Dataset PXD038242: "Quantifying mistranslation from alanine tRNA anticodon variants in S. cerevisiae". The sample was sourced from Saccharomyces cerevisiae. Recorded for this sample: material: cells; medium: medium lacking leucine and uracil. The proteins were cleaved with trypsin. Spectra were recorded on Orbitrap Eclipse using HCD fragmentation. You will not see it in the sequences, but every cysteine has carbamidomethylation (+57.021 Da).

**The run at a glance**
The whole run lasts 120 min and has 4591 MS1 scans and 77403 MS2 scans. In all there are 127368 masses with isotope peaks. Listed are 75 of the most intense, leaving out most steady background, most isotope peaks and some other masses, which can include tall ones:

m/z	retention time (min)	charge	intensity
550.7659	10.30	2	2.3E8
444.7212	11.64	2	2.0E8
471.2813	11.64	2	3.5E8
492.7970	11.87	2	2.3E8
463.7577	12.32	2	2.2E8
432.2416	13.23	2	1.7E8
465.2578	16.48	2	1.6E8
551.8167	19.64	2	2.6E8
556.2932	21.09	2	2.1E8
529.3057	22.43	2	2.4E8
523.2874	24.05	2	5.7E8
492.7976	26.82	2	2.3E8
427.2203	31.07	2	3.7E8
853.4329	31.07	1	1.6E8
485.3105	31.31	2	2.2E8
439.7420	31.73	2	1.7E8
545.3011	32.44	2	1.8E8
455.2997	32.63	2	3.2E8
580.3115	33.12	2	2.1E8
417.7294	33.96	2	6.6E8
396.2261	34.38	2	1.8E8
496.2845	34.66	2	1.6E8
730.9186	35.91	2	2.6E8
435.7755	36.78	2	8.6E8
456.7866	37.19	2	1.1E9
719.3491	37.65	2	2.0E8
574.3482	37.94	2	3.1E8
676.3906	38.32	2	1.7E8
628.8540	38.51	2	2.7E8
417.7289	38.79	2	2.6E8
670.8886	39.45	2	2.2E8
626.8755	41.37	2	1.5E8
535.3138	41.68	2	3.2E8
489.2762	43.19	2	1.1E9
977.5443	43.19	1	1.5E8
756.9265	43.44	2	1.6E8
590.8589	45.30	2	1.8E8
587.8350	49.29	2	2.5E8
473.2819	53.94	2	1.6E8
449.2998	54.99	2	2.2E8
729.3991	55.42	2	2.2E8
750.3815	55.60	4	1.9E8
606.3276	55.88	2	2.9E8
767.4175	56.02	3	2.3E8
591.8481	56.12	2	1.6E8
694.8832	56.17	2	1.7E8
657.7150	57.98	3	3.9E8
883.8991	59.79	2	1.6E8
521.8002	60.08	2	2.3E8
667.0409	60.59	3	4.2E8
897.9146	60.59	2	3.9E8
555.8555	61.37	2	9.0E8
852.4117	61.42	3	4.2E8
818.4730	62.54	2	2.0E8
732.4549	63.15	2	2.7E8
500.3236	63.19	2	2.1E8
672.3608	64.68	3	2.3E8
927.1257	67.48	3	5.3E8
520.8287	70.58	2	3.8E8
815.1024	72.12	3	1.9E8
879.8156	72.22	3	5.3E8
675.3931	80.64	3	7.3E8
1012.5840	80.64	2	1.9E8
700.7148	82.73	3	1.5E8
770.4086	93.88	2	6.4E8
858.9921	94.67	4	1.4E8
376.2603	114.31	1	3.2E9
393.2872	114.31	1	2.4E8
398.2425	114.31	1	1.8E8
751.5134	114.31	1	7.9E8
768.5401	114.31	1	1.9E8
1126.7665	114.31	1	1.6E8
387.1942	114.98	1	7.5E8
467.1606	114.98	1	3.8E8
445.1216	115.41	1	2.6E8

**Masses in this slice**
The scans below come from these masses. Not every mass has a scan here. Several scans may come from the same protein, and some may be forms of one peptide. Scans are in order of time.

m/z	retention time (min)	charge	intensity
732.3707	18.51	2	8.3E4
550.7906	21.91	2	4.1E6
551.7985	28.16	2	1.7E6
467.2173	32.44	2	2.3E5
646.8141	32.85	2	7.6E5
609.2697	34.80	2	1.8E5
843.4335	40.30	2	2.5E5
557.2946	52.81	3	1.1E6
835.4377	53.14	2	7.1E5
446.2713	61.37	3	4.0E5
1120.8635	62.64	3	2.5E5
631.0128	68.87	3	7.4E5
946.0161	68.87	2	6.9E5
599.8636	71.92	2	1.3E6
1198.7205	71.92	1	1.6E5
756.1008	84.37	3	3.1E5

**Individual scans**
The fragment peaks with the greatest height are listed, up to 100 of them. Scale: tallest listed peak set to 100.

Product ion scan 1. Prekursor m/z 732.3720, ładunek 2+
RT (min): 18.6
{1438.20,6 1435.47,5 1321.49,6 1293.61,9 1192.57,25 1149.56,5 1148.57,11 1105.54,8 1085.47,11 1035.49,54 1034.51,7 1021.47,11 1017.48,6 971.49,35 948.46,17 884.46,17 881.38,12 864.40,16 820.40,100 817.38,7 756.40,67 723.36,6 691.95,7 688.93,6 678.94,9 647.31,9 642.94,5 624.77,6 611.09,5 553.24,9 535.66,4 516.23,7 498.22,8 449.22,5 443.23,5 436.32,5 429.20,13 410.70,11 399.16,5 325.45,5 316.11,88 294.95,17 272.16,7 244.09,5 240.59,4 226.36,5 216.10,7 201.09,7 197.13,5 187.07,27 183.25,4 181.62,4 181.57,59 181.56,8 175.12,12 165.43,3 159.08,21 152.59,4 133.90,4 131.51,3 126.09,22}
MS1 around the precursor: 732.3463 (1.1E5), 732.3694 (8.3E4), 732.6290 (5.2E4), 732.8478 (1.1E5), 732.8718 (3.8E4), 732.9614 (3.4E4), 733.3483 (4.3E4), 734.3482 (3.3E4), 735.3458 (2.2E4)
Match: K[+42.0106]TSAK[+42.0106]NCSNLTR
P(correct): 0.40
Not ruled out: another sequence or form [0.60]
From: Uncharacterized protein YOL036W (YOL036W, Q08206), if the peptide is right
Assigned peaks:
126.09  Imm-K(ac)-NH3
175.12  y1
272.16  b2
429.20  b7-NH3++
647.31  y11++
723.36  precursor-H2O++
864.40  y7
1017.48  y8-NH3
1034.51  y8
1105.54  y9
1192.57  y10
1293.61  y11

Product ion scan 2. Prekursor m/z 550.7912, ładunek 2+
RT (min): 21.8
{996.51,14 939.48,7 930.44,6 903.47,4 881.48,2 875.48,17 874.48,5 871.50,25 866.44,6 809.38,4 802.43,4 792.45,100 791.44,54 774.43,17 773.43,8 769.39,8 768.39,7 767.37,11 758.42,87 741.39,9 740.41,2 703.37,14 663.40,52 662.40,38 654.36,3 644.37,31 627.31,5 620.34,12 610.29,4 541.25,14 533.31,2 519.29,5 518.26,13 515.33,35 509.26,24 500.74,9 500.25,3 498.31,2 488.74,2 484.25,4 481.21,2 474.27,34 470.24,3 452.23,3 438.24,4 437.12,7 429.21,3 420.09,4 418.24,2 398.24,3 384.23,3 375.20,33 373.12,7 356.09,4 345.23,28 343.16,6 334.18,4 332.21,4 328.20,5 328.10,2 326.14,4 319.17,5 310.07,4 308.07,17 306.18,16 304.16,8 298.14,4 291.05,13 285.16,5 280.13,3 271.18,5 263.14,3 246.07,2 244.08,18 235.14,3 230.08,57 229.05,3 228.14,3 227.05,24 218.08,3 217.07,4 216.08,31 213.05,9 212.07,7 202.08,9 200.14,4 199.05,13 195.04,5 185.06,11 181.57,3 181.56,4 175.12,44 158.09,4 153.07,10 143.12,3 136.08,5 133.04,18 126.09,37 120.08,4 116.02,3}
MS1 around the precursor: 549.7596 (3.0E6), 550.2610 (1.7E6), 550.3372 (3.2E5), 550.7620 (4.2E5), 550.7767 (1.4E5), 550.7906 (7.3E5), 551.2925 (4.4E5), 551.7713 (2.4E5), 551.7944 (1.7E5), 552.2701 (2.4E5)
Match: DNINK[+42.0106]VAER
P(correct): 0.99
From: Synaptobrevin homolog 2 (SNC2, P33328) (or a close relative)
Assigned peaks:
126.09  Imm-K(ac)-NH3
143.12  Imm-K(ac)
158.09  y1-NH3
175.12  y1
202.08  a2
212.07  b2-H2O
213.05  b2-NH3
230.08  b2
304.16  y2
326.14  b3-NH3
343.16  b3
375.20  y3
384.23  internal-NK[+42.0106]V
398.24  internal-INK[+42.0106]
474.27  y4
610.29  b5-NH3
627.31  b5
644.37  y5
740.41  y6-H2O
741.39  y6-NH3
758.42  y6
871.50  y7

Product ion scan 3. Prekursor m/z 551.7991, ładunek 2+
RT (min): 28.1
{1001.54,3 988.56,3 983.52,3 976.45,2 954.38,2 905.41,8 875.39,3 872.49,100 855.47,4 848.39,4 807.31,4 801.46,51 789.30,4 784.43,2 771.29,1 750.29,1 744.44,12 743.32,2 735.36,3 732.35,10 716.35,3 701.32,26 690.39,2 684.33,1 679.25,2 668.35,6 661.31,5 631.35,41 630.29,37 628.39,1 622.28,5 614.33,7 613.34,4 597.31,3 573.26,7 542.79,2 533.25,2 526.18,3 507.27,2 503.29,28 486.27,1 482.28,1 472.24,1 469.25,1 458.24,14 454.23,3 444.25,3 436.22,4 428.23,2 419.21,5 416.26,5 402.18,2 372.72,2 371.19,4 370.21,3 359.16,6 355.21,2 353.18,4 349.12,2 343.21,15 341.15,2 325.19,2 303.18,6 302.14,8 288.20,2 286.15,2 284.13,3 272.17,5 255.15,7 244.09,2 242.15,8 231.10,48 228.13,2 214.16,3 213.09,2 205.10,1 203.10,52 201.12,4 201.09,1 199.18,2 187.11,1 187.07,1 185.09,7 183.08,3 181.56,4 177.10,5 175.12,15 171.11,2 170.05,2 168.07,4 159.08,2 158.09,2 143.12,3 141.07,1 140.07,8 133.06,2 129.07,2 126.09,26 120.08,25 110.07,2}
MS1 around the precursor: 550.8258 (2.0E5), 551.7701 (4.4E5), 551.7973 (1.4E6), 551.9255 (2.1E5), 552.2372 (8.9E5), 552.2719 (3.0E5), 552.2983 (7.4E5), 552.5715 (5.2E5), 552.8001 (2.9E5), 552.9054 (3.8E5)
Match: TEAGLQSLQR
P(correct): 0.99
From: Benzil reductase ((S)-benzoin forming) IRC24 (IRC24, P40580)
Assigned peaks:
129.07  internal-AG
143.12  internal-GL-CO
158.09  y1-NH3
171.11  internal-GL
175.12  y1
183.08  internal-EA-H2O
201.09  internal-EA
201.12  internal-SL
203.10  a2
213.09  b2-H2O
214.16  internal-LQ-CO
231.10  b2
242.15  internal-LQ
284.13  b3-H2O
286.15  y2-NH3
302.14  b3
303.18  y2
341.15  b4-H2O
359.16  b4
370.21  internal-AGLQ
371.19  internal-EAGL
372.72  y6++
416.26  y3
444.25  a5
454.23  b5-H2O
472.24  b5
486.27  y4-NH3
503.29  y4
542.79  precursor-H2O++
613.34  y5-H2O
614.33  y5-NH3
631.35  y5
744.44  y6
784.43  y7-NH3
801.46  y7
855.47  y8-NH3
872.49  y8
983.52  y9-H2O
1001.54  y9

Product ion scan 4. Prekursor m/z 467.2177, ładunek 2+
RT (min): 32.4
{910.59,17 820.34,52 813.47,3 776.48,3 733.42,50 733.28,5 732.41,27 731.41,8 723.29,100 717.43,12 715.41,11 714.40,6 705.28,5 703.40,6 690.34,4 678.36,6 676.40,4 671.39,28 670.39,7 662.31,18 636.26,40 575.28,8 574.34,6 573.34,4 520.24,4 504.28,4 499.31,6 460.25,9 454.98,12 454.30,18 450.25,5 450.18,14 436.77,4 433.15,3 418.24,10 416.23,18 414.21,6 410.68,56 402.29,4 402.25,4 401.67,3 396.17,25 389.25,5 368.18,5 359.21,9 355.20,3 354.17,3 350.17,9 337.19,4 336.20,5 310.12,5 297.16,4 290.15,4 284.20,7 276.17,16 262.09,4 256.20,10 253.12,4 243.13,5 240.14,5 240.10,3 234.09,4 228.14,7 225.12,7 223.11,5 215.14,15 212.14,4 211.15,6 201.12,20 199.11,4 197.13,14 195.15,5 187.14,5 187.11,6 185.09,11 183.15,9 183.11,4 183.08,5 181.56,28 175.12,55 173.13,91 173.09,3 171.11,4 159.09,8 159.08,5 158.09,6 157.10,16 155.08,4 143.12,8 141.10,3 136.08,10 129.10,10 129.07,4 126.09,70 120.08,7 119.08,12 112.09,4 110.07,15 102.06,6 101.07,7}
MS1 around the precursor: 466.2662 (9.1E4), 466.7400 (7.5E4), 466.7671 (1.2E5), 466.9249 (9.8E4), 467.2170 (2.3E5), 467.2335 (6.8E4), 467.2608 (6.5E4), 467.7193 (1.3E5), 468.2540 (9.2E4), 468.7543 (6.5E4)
Match: IPSWCDR
P(correct): 0.99
From: Phosphatidylinositol 4,5-bisphosphate 5-phosphatase INP54 (INP54, Q08227)
Assigned peaks:
112.09  Imm-R-NH3
158.09  y1-NH3
159.09  Imm-W
175.12  y1
183.15  a2
211.15  b2
290.15  y2
310.12  y4-NH3++
401.67  y6-H2O++
410.68  y6++
433.15  y3-NH3
450.18  y3
636.26  y4
705.28  y5-H2O
723.29  y5
820.34  y6

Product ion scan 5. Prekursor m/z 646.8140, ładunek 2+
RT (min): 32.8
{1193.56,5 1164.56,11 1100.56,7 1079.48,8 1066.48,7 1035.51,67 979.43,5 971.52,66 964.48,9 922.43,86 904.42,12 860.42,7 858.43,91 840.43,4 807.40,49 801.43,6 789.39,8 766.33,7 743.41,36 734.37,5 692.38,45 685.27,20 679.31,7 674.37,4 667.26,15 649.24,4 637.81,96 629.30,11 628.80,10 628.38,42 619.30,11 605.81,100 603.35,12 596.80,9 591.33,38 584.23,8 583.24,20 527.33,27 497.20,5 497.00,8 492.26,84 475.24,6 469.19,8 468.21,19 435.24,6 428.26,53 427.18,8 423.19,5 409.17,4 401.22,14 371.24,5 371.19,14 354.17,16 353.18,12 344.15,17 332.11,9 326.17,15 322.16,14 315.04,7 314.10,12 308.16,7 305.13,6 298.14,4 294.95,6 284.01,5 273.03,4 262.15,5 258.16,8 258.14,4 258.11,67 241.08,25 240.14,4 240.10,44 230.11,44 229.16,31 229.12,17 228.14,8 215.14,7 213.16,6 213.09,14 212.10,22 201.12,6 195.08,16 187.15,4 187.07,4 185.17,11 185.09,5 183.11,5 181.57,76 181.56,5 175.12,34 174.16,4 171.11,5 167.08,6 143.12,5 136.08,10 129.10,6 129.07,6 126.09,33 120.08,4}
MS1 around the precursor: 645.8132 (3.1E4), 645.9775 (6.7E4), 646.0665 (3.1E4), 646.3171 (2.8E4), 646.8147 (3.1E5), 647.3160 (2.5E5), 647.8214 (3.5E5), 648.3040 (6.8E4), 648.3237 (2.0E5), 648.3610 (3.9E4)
Match: QEIDDTVGIM[+15.9949]R
P(correct): 0.99
From: Synaptobrevin homolog 2 (SNC2, P33328)
Assigned peaks:
143.12  internal-GI-CO
171.11  internal-GI
175.12  y1
183.11  internal-TV-H2O
201.12  internal-TV
229.12  internal-ID
230.11  a2
240.10  b2-H2O
240.14  internal-TVG-H2O
241.08  b2-NH3
258.11  b2
258.14  internal-TVG
258.16  y2-CH4SO
305.13  y2-NH3
314.10  internal-DDT-H2O
322.16  y2
332.11  internal-DDT
344.15  internal-IDD
353.18  b3-H2O
354.17  b3-NH3
371.19  b3
371.24  y3-CH4SO
428.26  y4-CH4SO
435.24  y3
468.21  b4-H2O
469.19  b4-NH3
475.24  y4-NH3
492.26  y4
527.33  y5-CH4SO
583.24  b5-H2O
591.33  y5
628.38  y6-CH4SO
637.81  precursor-H2O++
674.37  y6-H2O
685.27  b6-NH3
692.38  y6
743.41  y7-CH4SO
789.39  y7-H2O
807.40  y7
858.43  y8-CH4SO
904.42  y8-H2O
922.43  y8
971.52  y9-CH4SO
1035.51  y9
1100.56  y10-CH4SO
1164.56  y10

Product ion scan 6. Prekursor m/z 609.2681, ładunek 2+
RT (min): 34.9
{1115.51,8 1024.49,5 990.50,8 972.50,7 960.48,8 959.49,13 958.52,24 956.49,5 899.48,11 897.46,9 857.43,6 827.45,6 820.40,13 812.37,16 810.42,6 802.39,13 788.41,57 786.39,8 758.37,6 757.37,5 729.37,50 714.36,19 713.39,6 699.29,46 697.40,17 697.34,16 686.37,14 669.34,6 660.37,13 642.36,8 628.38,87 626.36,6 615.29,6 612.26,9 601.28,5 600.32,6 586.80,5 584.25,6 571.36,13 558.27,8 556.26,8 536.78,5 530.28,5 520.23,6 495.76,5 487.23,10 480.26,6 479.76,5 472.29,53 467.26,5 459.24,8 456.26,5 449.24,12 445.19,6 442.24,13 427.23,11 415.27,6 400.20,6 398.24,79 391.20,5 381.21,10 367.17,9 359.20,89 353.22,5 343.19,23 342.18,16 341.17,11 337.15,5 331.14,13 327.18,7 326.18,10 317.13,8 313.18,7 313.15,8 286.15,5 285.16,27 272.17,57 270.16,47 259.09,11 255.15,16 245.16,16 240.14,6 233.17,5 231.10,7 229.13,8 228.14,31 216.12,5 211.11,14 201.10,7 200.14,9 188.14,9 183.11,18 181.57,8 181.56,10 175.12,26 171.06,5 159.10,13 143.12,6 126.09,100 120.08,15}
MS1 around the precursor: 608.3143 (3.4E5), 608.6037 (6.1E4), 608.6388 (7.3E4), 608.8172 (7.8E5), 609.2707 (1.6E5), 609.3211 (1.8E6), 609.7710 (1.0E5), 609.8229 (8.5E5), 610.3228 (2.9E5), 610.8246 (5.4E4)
Match: EEFISCYNR
P(correct): 0.90
From: Mitochondrial nuclease (NUC1, P08466)
Assigned peaks:
120.08  Imm-F
175.12  y1
231.10  a2
259.09  b2
612.26  y4
699.29  y5
812.37  y6

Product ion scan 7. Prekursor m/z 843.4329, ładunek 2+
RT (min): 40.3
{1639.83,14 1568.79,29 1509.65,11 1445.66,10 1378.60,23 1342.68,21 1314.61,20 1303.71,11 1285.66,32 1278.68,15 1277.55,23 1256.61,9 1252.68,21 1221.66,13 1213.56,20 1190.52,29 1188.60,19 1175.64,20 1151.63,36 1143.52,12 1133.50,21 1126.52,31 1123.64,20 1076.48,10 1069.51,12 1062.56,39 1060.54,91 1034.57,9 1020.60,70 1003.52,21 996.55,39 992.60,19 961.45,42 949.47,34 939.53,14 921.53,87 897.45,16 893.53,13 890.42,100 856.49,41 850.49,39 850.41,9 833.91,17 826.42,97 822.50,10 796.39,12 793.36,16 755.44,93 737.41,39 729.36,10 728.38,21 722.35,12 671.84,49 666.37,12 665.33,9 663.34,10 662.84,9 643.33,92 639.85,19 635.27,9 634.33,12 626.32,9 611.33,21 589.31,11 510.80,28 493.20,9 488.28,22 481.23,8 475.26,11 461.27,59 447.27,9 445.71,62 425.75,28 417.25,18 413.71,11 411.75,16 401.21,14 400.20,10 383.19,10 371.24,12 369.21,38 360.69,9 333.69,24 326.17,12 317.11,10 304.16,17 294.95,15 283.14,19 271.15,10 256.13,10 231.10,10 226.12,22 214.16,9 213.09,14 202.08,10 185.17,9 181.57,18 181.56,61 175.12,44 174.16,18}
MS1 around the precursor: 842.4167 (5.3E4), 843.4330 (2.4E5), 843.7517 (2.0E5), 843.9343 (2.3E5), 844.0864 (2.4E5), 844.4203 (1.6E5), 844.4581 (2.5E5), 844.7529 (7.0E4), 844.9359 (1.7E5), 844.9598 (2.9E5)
Match: ETLGPQGM[+15.9949]TPK[+42.0106]ALER
P(correct): 0.99
From: Benzil reductase ((S)-benzoin forming) IRC24 (IRC24, P40580)
Assigned peaks:
175.12  y1
213.09  b2-H2O
231.10  b2
283.14  internal-GPQ
304.16  y2
326.17  b3-H2O
383.19  b4-H2O
417.25  y3
488.28  y4
611.33  y11-CH4SO++
626.32  b6
634.33  y11-H2O++
639.85  y12-CH4SO++
643.33  y11++
662.84  y12-H2O++
663.34  y12-NH3++
665.33  b7-H2O
671.84  y12++
728.38  y13++
755.44  y6
856.49  y7
939.53  y8-CH4SO
996.55  y9-CH4SO
1003.52  y8
1060.54  y9
1188.60  y10
1221.66  y11-CH4SO
1278.68  y12-CH4SO
1285.66  y11
1342.68  y12

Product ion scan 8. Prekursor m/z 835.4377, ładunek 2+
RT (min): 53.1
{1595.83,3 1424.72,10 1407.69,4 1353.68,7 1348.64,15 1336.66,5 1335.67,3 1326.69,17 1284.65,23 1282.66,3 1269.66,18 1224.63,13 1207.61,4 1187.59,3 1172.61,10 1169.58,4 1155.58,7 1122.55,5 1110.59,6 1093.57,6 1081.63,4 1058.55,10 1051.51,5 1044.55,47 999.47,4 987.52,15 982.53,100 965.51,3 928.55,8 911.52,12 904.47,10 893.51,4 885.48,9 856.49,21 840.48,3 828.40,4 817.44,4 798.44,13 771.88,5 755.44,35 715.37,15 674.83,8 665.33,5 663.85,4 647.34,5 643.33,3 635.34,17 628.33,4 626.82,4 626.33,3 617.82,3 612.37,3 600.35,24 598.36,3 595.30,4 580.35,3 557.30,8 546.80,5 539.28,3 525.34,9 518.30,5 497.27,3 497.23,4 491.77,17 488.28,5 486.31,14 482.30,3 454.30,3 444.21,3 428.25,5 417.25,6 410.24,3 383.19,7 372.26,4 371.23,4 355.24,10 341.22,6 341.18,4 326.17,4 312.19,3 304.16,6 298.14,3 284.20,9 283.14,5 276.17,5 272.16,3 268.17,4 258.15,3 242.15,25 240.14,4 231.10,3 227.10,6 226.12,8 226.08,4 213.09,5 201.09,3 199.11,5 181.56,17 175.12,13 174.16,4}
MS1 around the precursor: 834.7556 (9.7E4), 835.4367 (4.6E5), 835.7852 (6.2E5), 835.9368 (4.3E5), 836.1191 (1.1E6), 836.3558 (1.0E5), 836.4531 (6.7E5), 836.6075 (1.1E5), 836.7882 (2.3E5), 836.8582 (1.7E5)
Against scan 7, the neutral mass is about 15.99 Da lighter. The peaks in common include that scan's b2, y1, y2, y3, y4, y6 and y7. Shifted by that mass, divided by the ion's charge: scan 7's y8 to 987.52, y9 to 1044.55, y10 to 1172.61, y11 to 1269.66, y11++ to 635.34.
Match: ETLGPQGMTPK[+42.0106]ALER
P(correct): 0.99
From: Benzil reductase ((S)-benzoin forming) IRC24 (IRC24, P40580)
Assigned peaks:
175.12  y1
213.09  b2-H2O
231.10  b2
268.17  internal-LGP
272.16  internal-TLG
283.14  internal-GPQ
304.16  y2
326.17  b3-H2O
355.24  internal-K[+42.0106]AL
383.19  b4-H2O
417.25  y3
488.28  y4
626.33  y11-H2O++
626.82  y11-NH3++
635.34  y11++
663.85  y12++
665.33  b7-H2O
755.44  y6
856.49  y7
987.52  y8
1044.55  y9
1155.58  y10-NH3
1172.61  y10
1269.66  y11
1326.69  y12

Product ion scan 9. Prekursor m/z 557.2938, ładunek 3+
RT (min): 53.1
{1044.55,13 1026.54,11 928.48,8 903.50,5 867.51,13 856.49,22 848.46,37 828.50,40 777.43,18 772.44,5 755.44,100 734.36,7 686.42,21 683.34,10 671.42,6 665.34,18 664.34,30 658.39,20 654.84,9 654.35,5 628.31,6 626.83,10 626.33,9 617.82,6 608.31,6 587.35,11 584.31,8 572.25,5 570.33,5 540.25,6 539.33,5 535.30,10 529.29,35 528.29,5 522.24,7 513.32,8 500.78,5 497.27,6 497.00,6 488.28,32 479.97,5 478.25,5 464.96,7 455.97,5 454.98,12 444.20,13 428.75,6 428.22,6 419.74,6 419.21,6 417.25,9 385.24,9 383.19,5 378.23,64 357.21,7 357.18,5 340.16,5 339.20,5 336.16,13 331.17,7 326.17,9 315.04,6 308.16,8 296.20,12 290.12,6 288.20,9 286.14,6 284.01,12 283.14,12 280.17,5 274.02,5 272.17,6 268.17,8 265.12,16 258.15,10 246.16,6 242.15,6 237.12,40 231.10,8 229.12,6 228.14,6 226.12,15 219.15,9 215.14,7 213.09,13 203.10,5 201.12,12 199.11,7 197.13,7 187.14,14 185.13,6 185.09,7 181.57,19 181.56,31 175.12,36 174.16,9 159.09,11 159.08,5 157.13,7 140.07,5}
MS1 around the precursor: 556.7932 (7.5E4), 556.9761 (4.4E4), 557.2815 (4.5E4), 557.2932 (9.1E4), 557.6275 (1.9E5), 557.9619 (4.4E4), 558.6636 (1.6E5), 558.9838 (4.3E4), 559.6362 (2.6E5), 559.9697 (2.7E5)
The same neutral mass as scan 8, at another charge and at about the same time. Shared peaks include that scan's b2, y1, y3, y4, y6, y7 and y9.
Match: ETLGPQGMTPK[+42.0106]ALER
P(correct): 0.99
From: Benzil reductase ((S)-benzoin forming) IRC24 (IRC24, P40580)
Assigned peaks:
175.12  y1
203.10  a2
213.09  b2-H2O
231.10  b2
268.17  internal-LGP
283.14  internal-GPQ
290.12  internal-GMT
326.17  b3-H2O
339.20  internal-PK[+42.0106]A
340.16  internal-GPQG
378.23  y6++
383.19  b4-H2O
417.25  y3
419.74  y7-H2O++
428.75  y7++
488.28  y4
608.31  b6-H2O
626.33  y11-H2O++
626.83  y11-H2O++ M+1
654.84  y12-H2O++
658.39  y5
683.34  b7
755.44  y6
856.49  y7
1026.54  y9-H2O
1044.55  y9
Probably co-isolated: TYAIEVFNR, 2+, precursor 556.79. Ions: b2 265.12, b3 336.16, y4 535.30, y5 664.34, y6 777.43, y7 848.46

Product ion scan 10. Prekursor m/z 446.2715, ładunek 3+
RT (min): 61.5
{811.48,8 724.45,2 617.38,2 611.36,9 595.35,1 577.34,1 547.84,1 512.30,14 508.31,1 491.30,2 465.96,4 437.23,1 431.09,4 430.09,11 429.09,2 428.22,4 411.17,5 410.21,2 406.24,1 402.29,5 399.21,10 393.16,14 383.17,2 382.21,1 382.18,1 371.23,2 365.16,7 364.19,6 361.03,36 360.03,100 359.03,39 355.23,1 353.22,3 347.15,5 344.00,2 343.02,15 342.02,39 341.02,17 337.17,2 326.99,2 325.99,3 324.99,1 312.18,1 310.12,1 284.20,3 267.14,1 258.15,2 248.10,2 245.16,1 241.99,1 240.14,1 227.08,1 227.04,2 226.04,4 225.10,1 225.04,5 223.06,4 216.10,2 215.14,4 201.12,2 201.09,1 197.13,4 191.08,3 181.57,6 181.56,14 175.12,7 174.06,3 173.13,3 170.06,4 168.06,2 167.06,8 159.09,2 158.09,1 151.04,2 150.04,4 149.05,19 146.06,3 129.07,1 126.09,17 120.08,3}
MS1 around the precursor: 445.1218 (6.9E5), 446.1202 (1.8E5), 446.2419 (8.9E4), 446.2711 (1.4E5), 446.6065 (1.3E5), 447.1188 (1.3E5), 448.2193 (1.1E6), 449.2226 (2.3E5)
Match: ELLK[+42.0106]SLVLSHR
P(correct): 0.90
From: Small ribosomal subunit protein mS29 (RSM23, Q01163)
Assigned peaks:
126.09  Imm-K(ac)-NH3
158.09  y1-NH3
175.12  y1
215.14  a2
312.18  y2
382.18  y3-NH3
399.21  y3
406.24  y7++
491.30  y8++
508.31  b4-H2O
512.30  y4
547.84  y9++
595.35  b5-H2O
611.36  y5
724.45  y6
811.48  y7

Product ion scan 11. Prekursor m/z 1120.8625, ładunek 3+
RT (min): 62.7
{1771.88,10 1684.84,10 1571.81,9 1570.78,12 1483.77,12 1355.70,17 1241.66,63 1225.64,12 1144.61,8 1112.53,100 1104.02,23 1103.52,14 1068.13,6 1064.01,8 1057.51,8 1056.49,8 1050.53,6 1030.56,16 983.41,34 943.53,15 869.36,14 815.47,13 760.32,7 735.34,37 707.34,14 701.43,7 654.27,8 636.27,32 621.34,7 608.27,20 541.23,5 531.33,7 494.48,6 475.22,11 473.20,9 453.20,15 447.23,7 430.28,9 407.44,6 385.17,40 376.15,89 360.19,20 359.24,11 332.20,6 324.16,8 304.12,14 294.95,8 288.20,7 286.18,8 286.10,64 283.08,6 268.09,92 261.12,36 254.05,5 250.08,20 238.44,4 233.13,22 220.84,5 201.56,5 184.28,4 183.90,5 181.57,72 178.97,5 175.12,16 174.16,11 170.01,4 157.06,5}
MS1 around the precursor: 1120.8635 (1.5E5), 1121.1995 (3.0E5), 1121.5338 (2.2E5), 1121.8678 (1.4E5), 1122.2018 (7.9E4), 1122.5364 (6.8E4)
Match: [+42.0106]-SSSVPYDPYVPPEESNSGANPNSQNK[+42.0106]TAALR
P(correct): 0.99
From: Synaptobrevin homolog 2 (SNC2, P33328)
Assigned peaks:
175.12  y1
233.13  internal-PY-CO
261.12  internal-PY
286.10  b3-H2O
288.20  y2
304.12  b3
324.16  internal-PPE
359.24  y3
360.19  internal-VPY
376.15  internal-PYD
385.17  b4-H2O
430.28  y4
447.23  internal-SVPY
453.20  internal-PPEE
473.20  internal-PYDP
475.22  internal-VPYD
531.33  y5
621.34  y11++
636.27  internal-PYDPY
654.27  internal-PPEESN
701.43  y6
735.34  internal-PYDPYV
760.32  b7-H2O
815.47  y7
943.53  y8
1030.56  y9
1064.01  y20++
1103.52  y21-H2O++
1104.02  y21-NH3++
1112.53  y21++
1144.61  y10
1241.66  y11
1355.70  y12
1483.77  y14
1570.78  y15
1684.84  y16
1771.88  y17

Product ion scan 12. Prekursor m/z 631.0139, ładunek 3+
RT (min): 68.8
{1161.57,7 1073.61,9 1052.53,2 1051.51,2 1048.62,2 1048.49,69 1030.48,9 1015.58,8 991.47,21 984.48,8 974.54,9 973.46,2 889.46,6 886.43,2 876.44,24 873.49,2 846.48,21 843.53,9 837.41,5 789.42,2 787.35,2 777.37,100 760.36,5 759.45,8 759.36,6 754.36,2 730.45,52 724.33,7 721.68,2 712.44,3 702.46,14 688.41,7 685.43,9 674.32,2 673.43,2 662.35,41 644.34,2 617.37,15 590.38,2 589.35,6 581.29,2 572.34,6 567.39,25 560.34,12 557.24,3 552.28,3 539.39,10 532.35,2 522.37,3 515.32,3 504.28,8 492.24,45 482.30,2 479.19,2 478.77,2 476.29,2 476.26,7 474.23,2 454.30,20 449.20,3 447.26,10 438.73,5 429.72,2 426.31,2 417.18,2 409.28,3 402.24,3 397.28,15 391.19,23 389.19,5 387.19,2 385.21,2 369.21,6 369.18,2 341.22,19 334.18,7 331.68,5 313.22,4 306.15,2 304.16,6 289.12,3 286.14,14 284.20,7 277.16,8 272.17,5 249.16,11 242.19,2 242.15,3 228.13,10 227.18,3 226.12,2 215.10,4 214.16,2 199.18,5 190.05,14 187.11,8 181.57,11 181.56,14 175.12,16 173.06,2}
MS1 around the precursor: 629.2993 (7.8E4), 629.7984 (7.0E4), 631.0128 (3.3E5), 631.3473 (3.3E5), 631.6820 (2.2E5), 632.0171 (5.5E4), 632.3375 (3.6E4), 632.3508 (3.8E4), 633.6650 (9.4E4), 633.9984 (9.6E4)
Match: LLK[+42.0106]GLYIGDVDK[+42.0106]TSER
P(correct): 0.90
From: Cytochrome b5 (CYB5, P40312)
Assigned peaks:
173.06  internal-GD
175.12  y1
187.11  internal-DV-CO
199.18  a2
215.10  internal-DV
227.18  b2
228.13  internal-K[+42.0106]G
249.16  internal-LY-CO
277.16  internal-LY
284.20  b5++
286.14  internal-DK[+42.0106]
304.16  y2
331.68  y5++
334.18  internal-GLY
341.22  internal-LK[+42.0106]G
369.18  internal-DK[+42.0106]T-H2O
385.21  internal-VDK[+42.0106]
387.19  internal-DK[+42.0106]T
389.19  y6++
391.19  y3
397.28  b3
426.31  a4
429.72  y7-H2O++
438.73  y7++
447.26  internal-GLYI
449.20  internal-YIGD
454.30  b4
474.23  y4-H2O
492.24  y4
504.28  internal-K[+42.0106]GLY
539.39  a5
567.39  b5
581.29  y10++
644.34  y5-H2O
662.35  y5
702.46  a6
712.44  b6-H2O
730.45  b6
759.36  y6-H2O
777.37  y6
843.53  b7
876.44  y7
973.46  y8-H2O
991.47  y8
1015.58  b9
1030.48  y9-H2O
1048.49  y9
1161.57  y10

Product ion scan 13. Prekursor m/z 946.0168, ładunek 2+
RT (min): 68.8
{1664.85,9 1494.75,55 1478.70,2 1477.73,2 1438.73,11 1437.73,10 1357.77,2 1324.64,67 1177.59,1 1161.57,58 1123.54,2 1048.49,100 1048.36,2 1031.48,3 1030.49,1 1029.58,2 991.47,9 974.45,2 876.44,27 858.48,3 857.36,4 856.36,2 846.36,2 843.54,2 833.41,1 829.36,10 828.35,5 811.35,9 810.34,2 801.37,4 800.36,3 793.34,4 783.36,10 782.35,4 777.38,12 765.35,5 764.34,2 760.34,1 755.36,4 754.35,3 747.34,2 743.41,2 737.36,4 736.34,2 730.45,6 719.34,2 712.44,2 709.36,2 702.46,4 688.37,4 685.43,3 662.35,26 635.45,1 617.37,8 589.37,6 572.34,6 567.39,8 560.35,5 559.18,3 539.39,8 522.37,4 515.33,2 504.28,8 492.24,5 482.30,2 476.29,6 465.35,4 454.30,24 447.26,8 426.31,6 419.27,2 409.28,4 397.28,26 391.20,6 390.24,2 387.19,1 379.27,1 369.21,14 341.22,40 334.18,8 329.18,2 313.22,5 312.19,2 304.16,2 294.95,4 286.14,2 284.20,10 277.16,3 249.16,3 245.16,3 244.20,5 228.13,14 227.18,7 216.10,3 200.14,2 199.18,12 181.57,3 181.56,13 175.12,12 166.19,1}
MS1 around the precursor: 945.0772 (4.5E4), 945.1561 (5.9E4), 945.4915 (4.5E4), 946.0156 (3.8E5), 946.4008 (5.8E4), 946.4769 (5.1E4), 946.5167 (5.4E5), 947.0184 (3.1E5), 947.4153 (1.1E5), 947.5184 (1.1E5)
Same neutral mass as scan 12, in a different charge state and at about the same time. Shared peaks include scan 12's y3, y4, y5, y6, y7, y8, y9 and y10.
Match: LLK[+42.0106]GLYIGDVDK[+42.0106]TSER
P(correct): 0.90
From: Cytochrome b5 (CYB5, P40312)
Assigned peaks:
175.12  y1
199.18  a2
200.14  internal-K[+42.0106]G-CO
227.18  b2
228.13  internal-K[+42.0106]G
249.16  internal-LY-CO
277.16  internal-LY
284.20  internal-LK[+42.0106]
286.14  internal-DK[+42.0106]
304.16  y2
334.18  internal-GLY
341.22  internal-LK[+42.0106]G
379.27  b3-H2O
387.19  internal-DK[+42.0106]T
390.24  internal-LYI
391.20  y3
397.28  b3
426.31  a4
447.26  internal-GLYI
454.30  b4
492.24  y4
504.28  internal-K[+42.0106]GLY
539.39  a5
567.39  b5
662.35  y5
702.46  a6
712.44  b6-H2O
730.45  b6
760.34  y6-NH3
777.38  y6
843.54  b7
876.44  y7
974.45  y8-NH3
991.47  y8
1030.49  y9-H2O
1048.49  y9
1161.57  y10
1324.64  y11
1437.73  y12
1438.73  y12 M+1
1477.73  y13-NH3
1494.75  y13
1664.85  y14

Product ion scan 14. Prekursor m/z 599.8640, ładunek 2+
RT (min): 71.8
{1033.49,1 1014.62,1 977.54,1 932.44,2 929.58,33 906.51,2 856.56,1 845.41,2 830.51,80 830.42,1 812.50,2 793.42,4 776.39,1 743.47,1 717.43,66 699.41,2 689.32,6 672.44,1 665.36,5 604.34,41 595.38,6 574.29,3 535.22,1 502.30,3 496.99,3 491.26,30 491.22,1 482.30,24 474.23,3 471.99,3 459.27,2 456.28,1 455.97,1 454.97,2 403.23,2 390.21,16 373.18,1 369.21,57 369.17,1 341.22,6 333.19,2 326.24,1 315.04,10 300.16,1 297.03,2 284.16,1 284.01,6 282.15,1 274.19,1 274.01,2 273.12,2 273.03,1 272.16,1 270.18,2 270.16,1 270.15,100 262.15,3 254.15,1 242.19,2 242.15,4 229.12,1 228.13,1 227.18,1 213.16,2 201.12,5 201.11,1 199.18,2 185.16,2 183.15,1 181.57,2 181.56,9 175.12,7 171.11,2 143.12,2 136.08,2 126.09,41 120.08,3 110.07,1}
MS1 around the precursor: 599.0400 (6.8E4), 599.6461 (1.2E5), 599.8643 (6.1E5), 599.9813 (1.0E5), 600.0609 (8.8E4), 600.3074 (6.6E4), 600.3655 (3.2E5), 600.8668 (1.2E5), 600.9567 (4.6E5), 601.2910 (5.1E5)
Match: [+42.0106]-GK[+42.0106]VILITGASR
P(correct): 0.99
From: Benzil reductase ((S)-benzoin forming) IRC24 (IRC24, P40580)
Assigned peaks:
126.09  Imm-K(ac)-NH3
143.12  Imm-K(ac)
175.12  y1
185.16  internal-VI-CO
199.18  internal-IL-CO
213.16  internal-VI
227.18  internal-IL
242.15  a2
242.19  internal-K[+42.0106]V-CO
254.15  internal-ITG-H2O
262.15  y2
270.15  b2
270.18  internal-K[+42.0106]V
272.16  internal-ITG
326.24  internal-VIL
333.19  y3
341.22  a3
369.21  b3
373.18  y4-NH3
390.21  y4
456.28  y9-H2O++
474.23  y5-NH3
482.30  b4
491.26  y5
595.38  b5
604.34  y6
699.41  y7-H2O
717.43  y7
812.50  y8-H2O
830.51  y8
929.58  y9

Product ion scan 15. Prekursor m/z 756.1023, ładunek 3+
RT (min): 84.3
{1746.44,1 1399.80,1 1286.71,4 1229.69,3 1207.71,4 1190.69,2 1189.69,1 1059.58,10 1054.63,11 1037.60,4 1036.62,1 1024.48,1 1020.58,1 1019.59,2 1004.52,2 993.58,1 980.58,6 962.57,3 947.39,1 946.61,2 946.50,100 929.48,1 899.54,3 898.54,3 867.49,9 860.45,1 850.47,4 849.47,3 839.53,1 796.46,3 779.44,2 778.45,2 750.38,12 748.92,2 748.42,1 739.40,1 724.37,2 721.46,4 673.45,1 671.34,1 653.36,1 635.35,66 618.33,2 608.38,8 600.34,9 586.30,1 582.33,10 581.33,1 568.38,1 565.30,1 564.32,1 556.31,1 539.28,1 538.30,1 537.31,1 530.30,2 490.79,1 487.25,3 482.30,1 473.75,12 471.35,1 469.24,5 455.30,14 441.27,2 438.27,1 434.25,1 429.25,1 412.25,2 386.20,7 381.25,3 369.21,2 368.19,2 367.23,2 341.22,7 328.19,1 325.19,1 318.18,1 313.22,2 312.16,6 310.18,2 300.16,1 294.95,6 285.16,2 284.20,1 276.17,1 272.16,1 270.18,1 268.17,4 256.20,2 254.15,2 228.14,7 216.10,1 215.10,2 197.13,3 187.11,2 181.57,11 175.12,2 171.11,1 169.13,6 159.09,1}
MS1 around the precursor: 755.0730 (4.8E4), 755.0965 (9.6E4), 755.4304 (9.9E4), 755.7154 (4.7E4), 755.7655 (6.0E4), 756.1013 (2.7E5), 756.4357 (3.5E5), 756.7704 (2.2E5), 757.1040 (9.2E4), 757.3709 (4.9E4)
Match: TNK[+42.0106]TLPVALGK[+42.0106]IPVDPYVTR
P(correct): 0.90
From: Small ribosomal subunit protein mS29 (RSM23, Q01163)
Assigned peaks:
169.13  internal-PV-CO
171.11  internal-VA
175.12  y1
187.11  internal-VD-CO
197.13  internal-PV
215.10  internal-VD
216.10  b2
228.14  internal-GK[+42.0106]
254.15  internal-K[+42.0106]T-H2O
256.20  internal-K[+42.0106]I-CO
268.17  internal-PVA
272.16  internal-K[+42.0106]T
276.17  y2
284.20  internal-K[+42.0106]I
285.16  internal-NK[+42.0106]
312.16  internal-PVD
318.18  y5++
341.22  internal-LGK[+42.0106]
368.19  b3-H2O
381.25  internal-K[+42.0106]IP
386.20  b3
412.25  internal-ALGK[+42.0106]
434.25  b8++
438.27  internal-GK[+42.0106]IP
469.24  b4-H2O
473.75  y8++
482.30  internal-K[+42.0106]TLP
487.25  b4
490.79  b9++
530.30  y9++
538.30  y4
582.33  b5-H2O
600.34  b5
608.38  internal-PVALGK[+42.0106]
618.33  y5-NH3
635.35  y5
671.34  internal-PVDPYV
750.38  y6
778.45  b7-H2O
796.46  b7
850.47  b8-NH3
867.49  b8
929.48  y8-NH3
946.50  y8
962.57  b9-H2O
980.58  b9
1019.59  b10-H2O
1020.58  b10-NH3
1037.60  b10
1059.58  y9
1189.69  b11-H2O
1190.69  b11-H2O M+1
1207.71  b11
1229.69  y10
1286.71  y11
1399.80  y12

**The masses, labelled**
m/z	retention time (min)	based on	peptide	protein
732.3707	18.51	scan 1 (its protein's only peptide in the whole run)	K[+42.0106]TSAK[+42.0106]NCSNLTR (only a guess)	YOL036W, if the peptide is right (rests on one peptide)
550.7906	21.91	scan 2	DNINK[+42.0106]VAER	SNC2 (or a close relative)
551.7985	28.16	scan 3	TEAGLQSLQR	IRC24
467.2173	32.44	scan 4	IPSWCDR	INP54
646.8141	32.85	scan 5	QEIDDTVGIM[+15.9949]R	SNC2
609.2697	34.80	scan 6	EEFISCYNR	NUC1
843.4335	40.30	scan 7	ETLGPQGM[+15.9949]TPK[+42.0106]ALER	IRC24
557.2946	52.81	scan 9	ETLGPQGMTPK[+42.0106]ALER	IRC24
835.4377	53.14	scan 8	ETLGPQGMTPK[+42.0106]ALER	IRC24
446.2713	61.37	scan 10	ELLK[+42.0106]SLVLSHR	RSM23
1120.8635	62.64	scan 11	[+42.0106]-SSSVPYDPYVPPEESNSGANPNSQNK[+42.0106]TAALR	SNC2
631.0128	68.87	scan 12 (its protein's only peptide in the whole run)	LLK[+42.0106]GLYIGDVDK[+42.0106]TSER	CYB5 (rests on one peptide)
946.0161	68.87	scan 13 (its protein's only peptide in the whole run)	LLK[+42.0106]GLYIGDVDK[+42.0106]TSER	CYB5 (rests on one peptide)
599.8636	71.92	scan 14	[+42.0106]-GK[+42.0106]VILITGASR	IRC24
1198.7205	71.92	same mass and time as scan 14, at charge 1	[+42.0106]-GK[+42.0106]VILITGASR	IRC24
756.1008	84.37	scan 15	TNK[+42.0106]TLPVALGK[+42.0106]IPVDPYVTR	RSM23

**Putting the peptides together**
- Scans 2, 5 and 11: 3 peptides of Synaptobrevin homolog 2 (SNC2, P33328). These scans cover residues 2-52 of its 115 residues. 1 of the peptides could also come from a close relative.
- Scans 3, 7, 8, 9 and 14: 3 peptides of Benzil reductase ((S)-benzoin forming) IRC24 (IRC24, P40580). These scans cover residues 2-12, 37-46 and 200-214 of its 263 residues.
- Scans 10 and 15: 2 peptides of Small ribosomal subunit protein mS29 (RSM23, Q01163). These scans cover residues 351-370 and 440-450 of its 450 residues.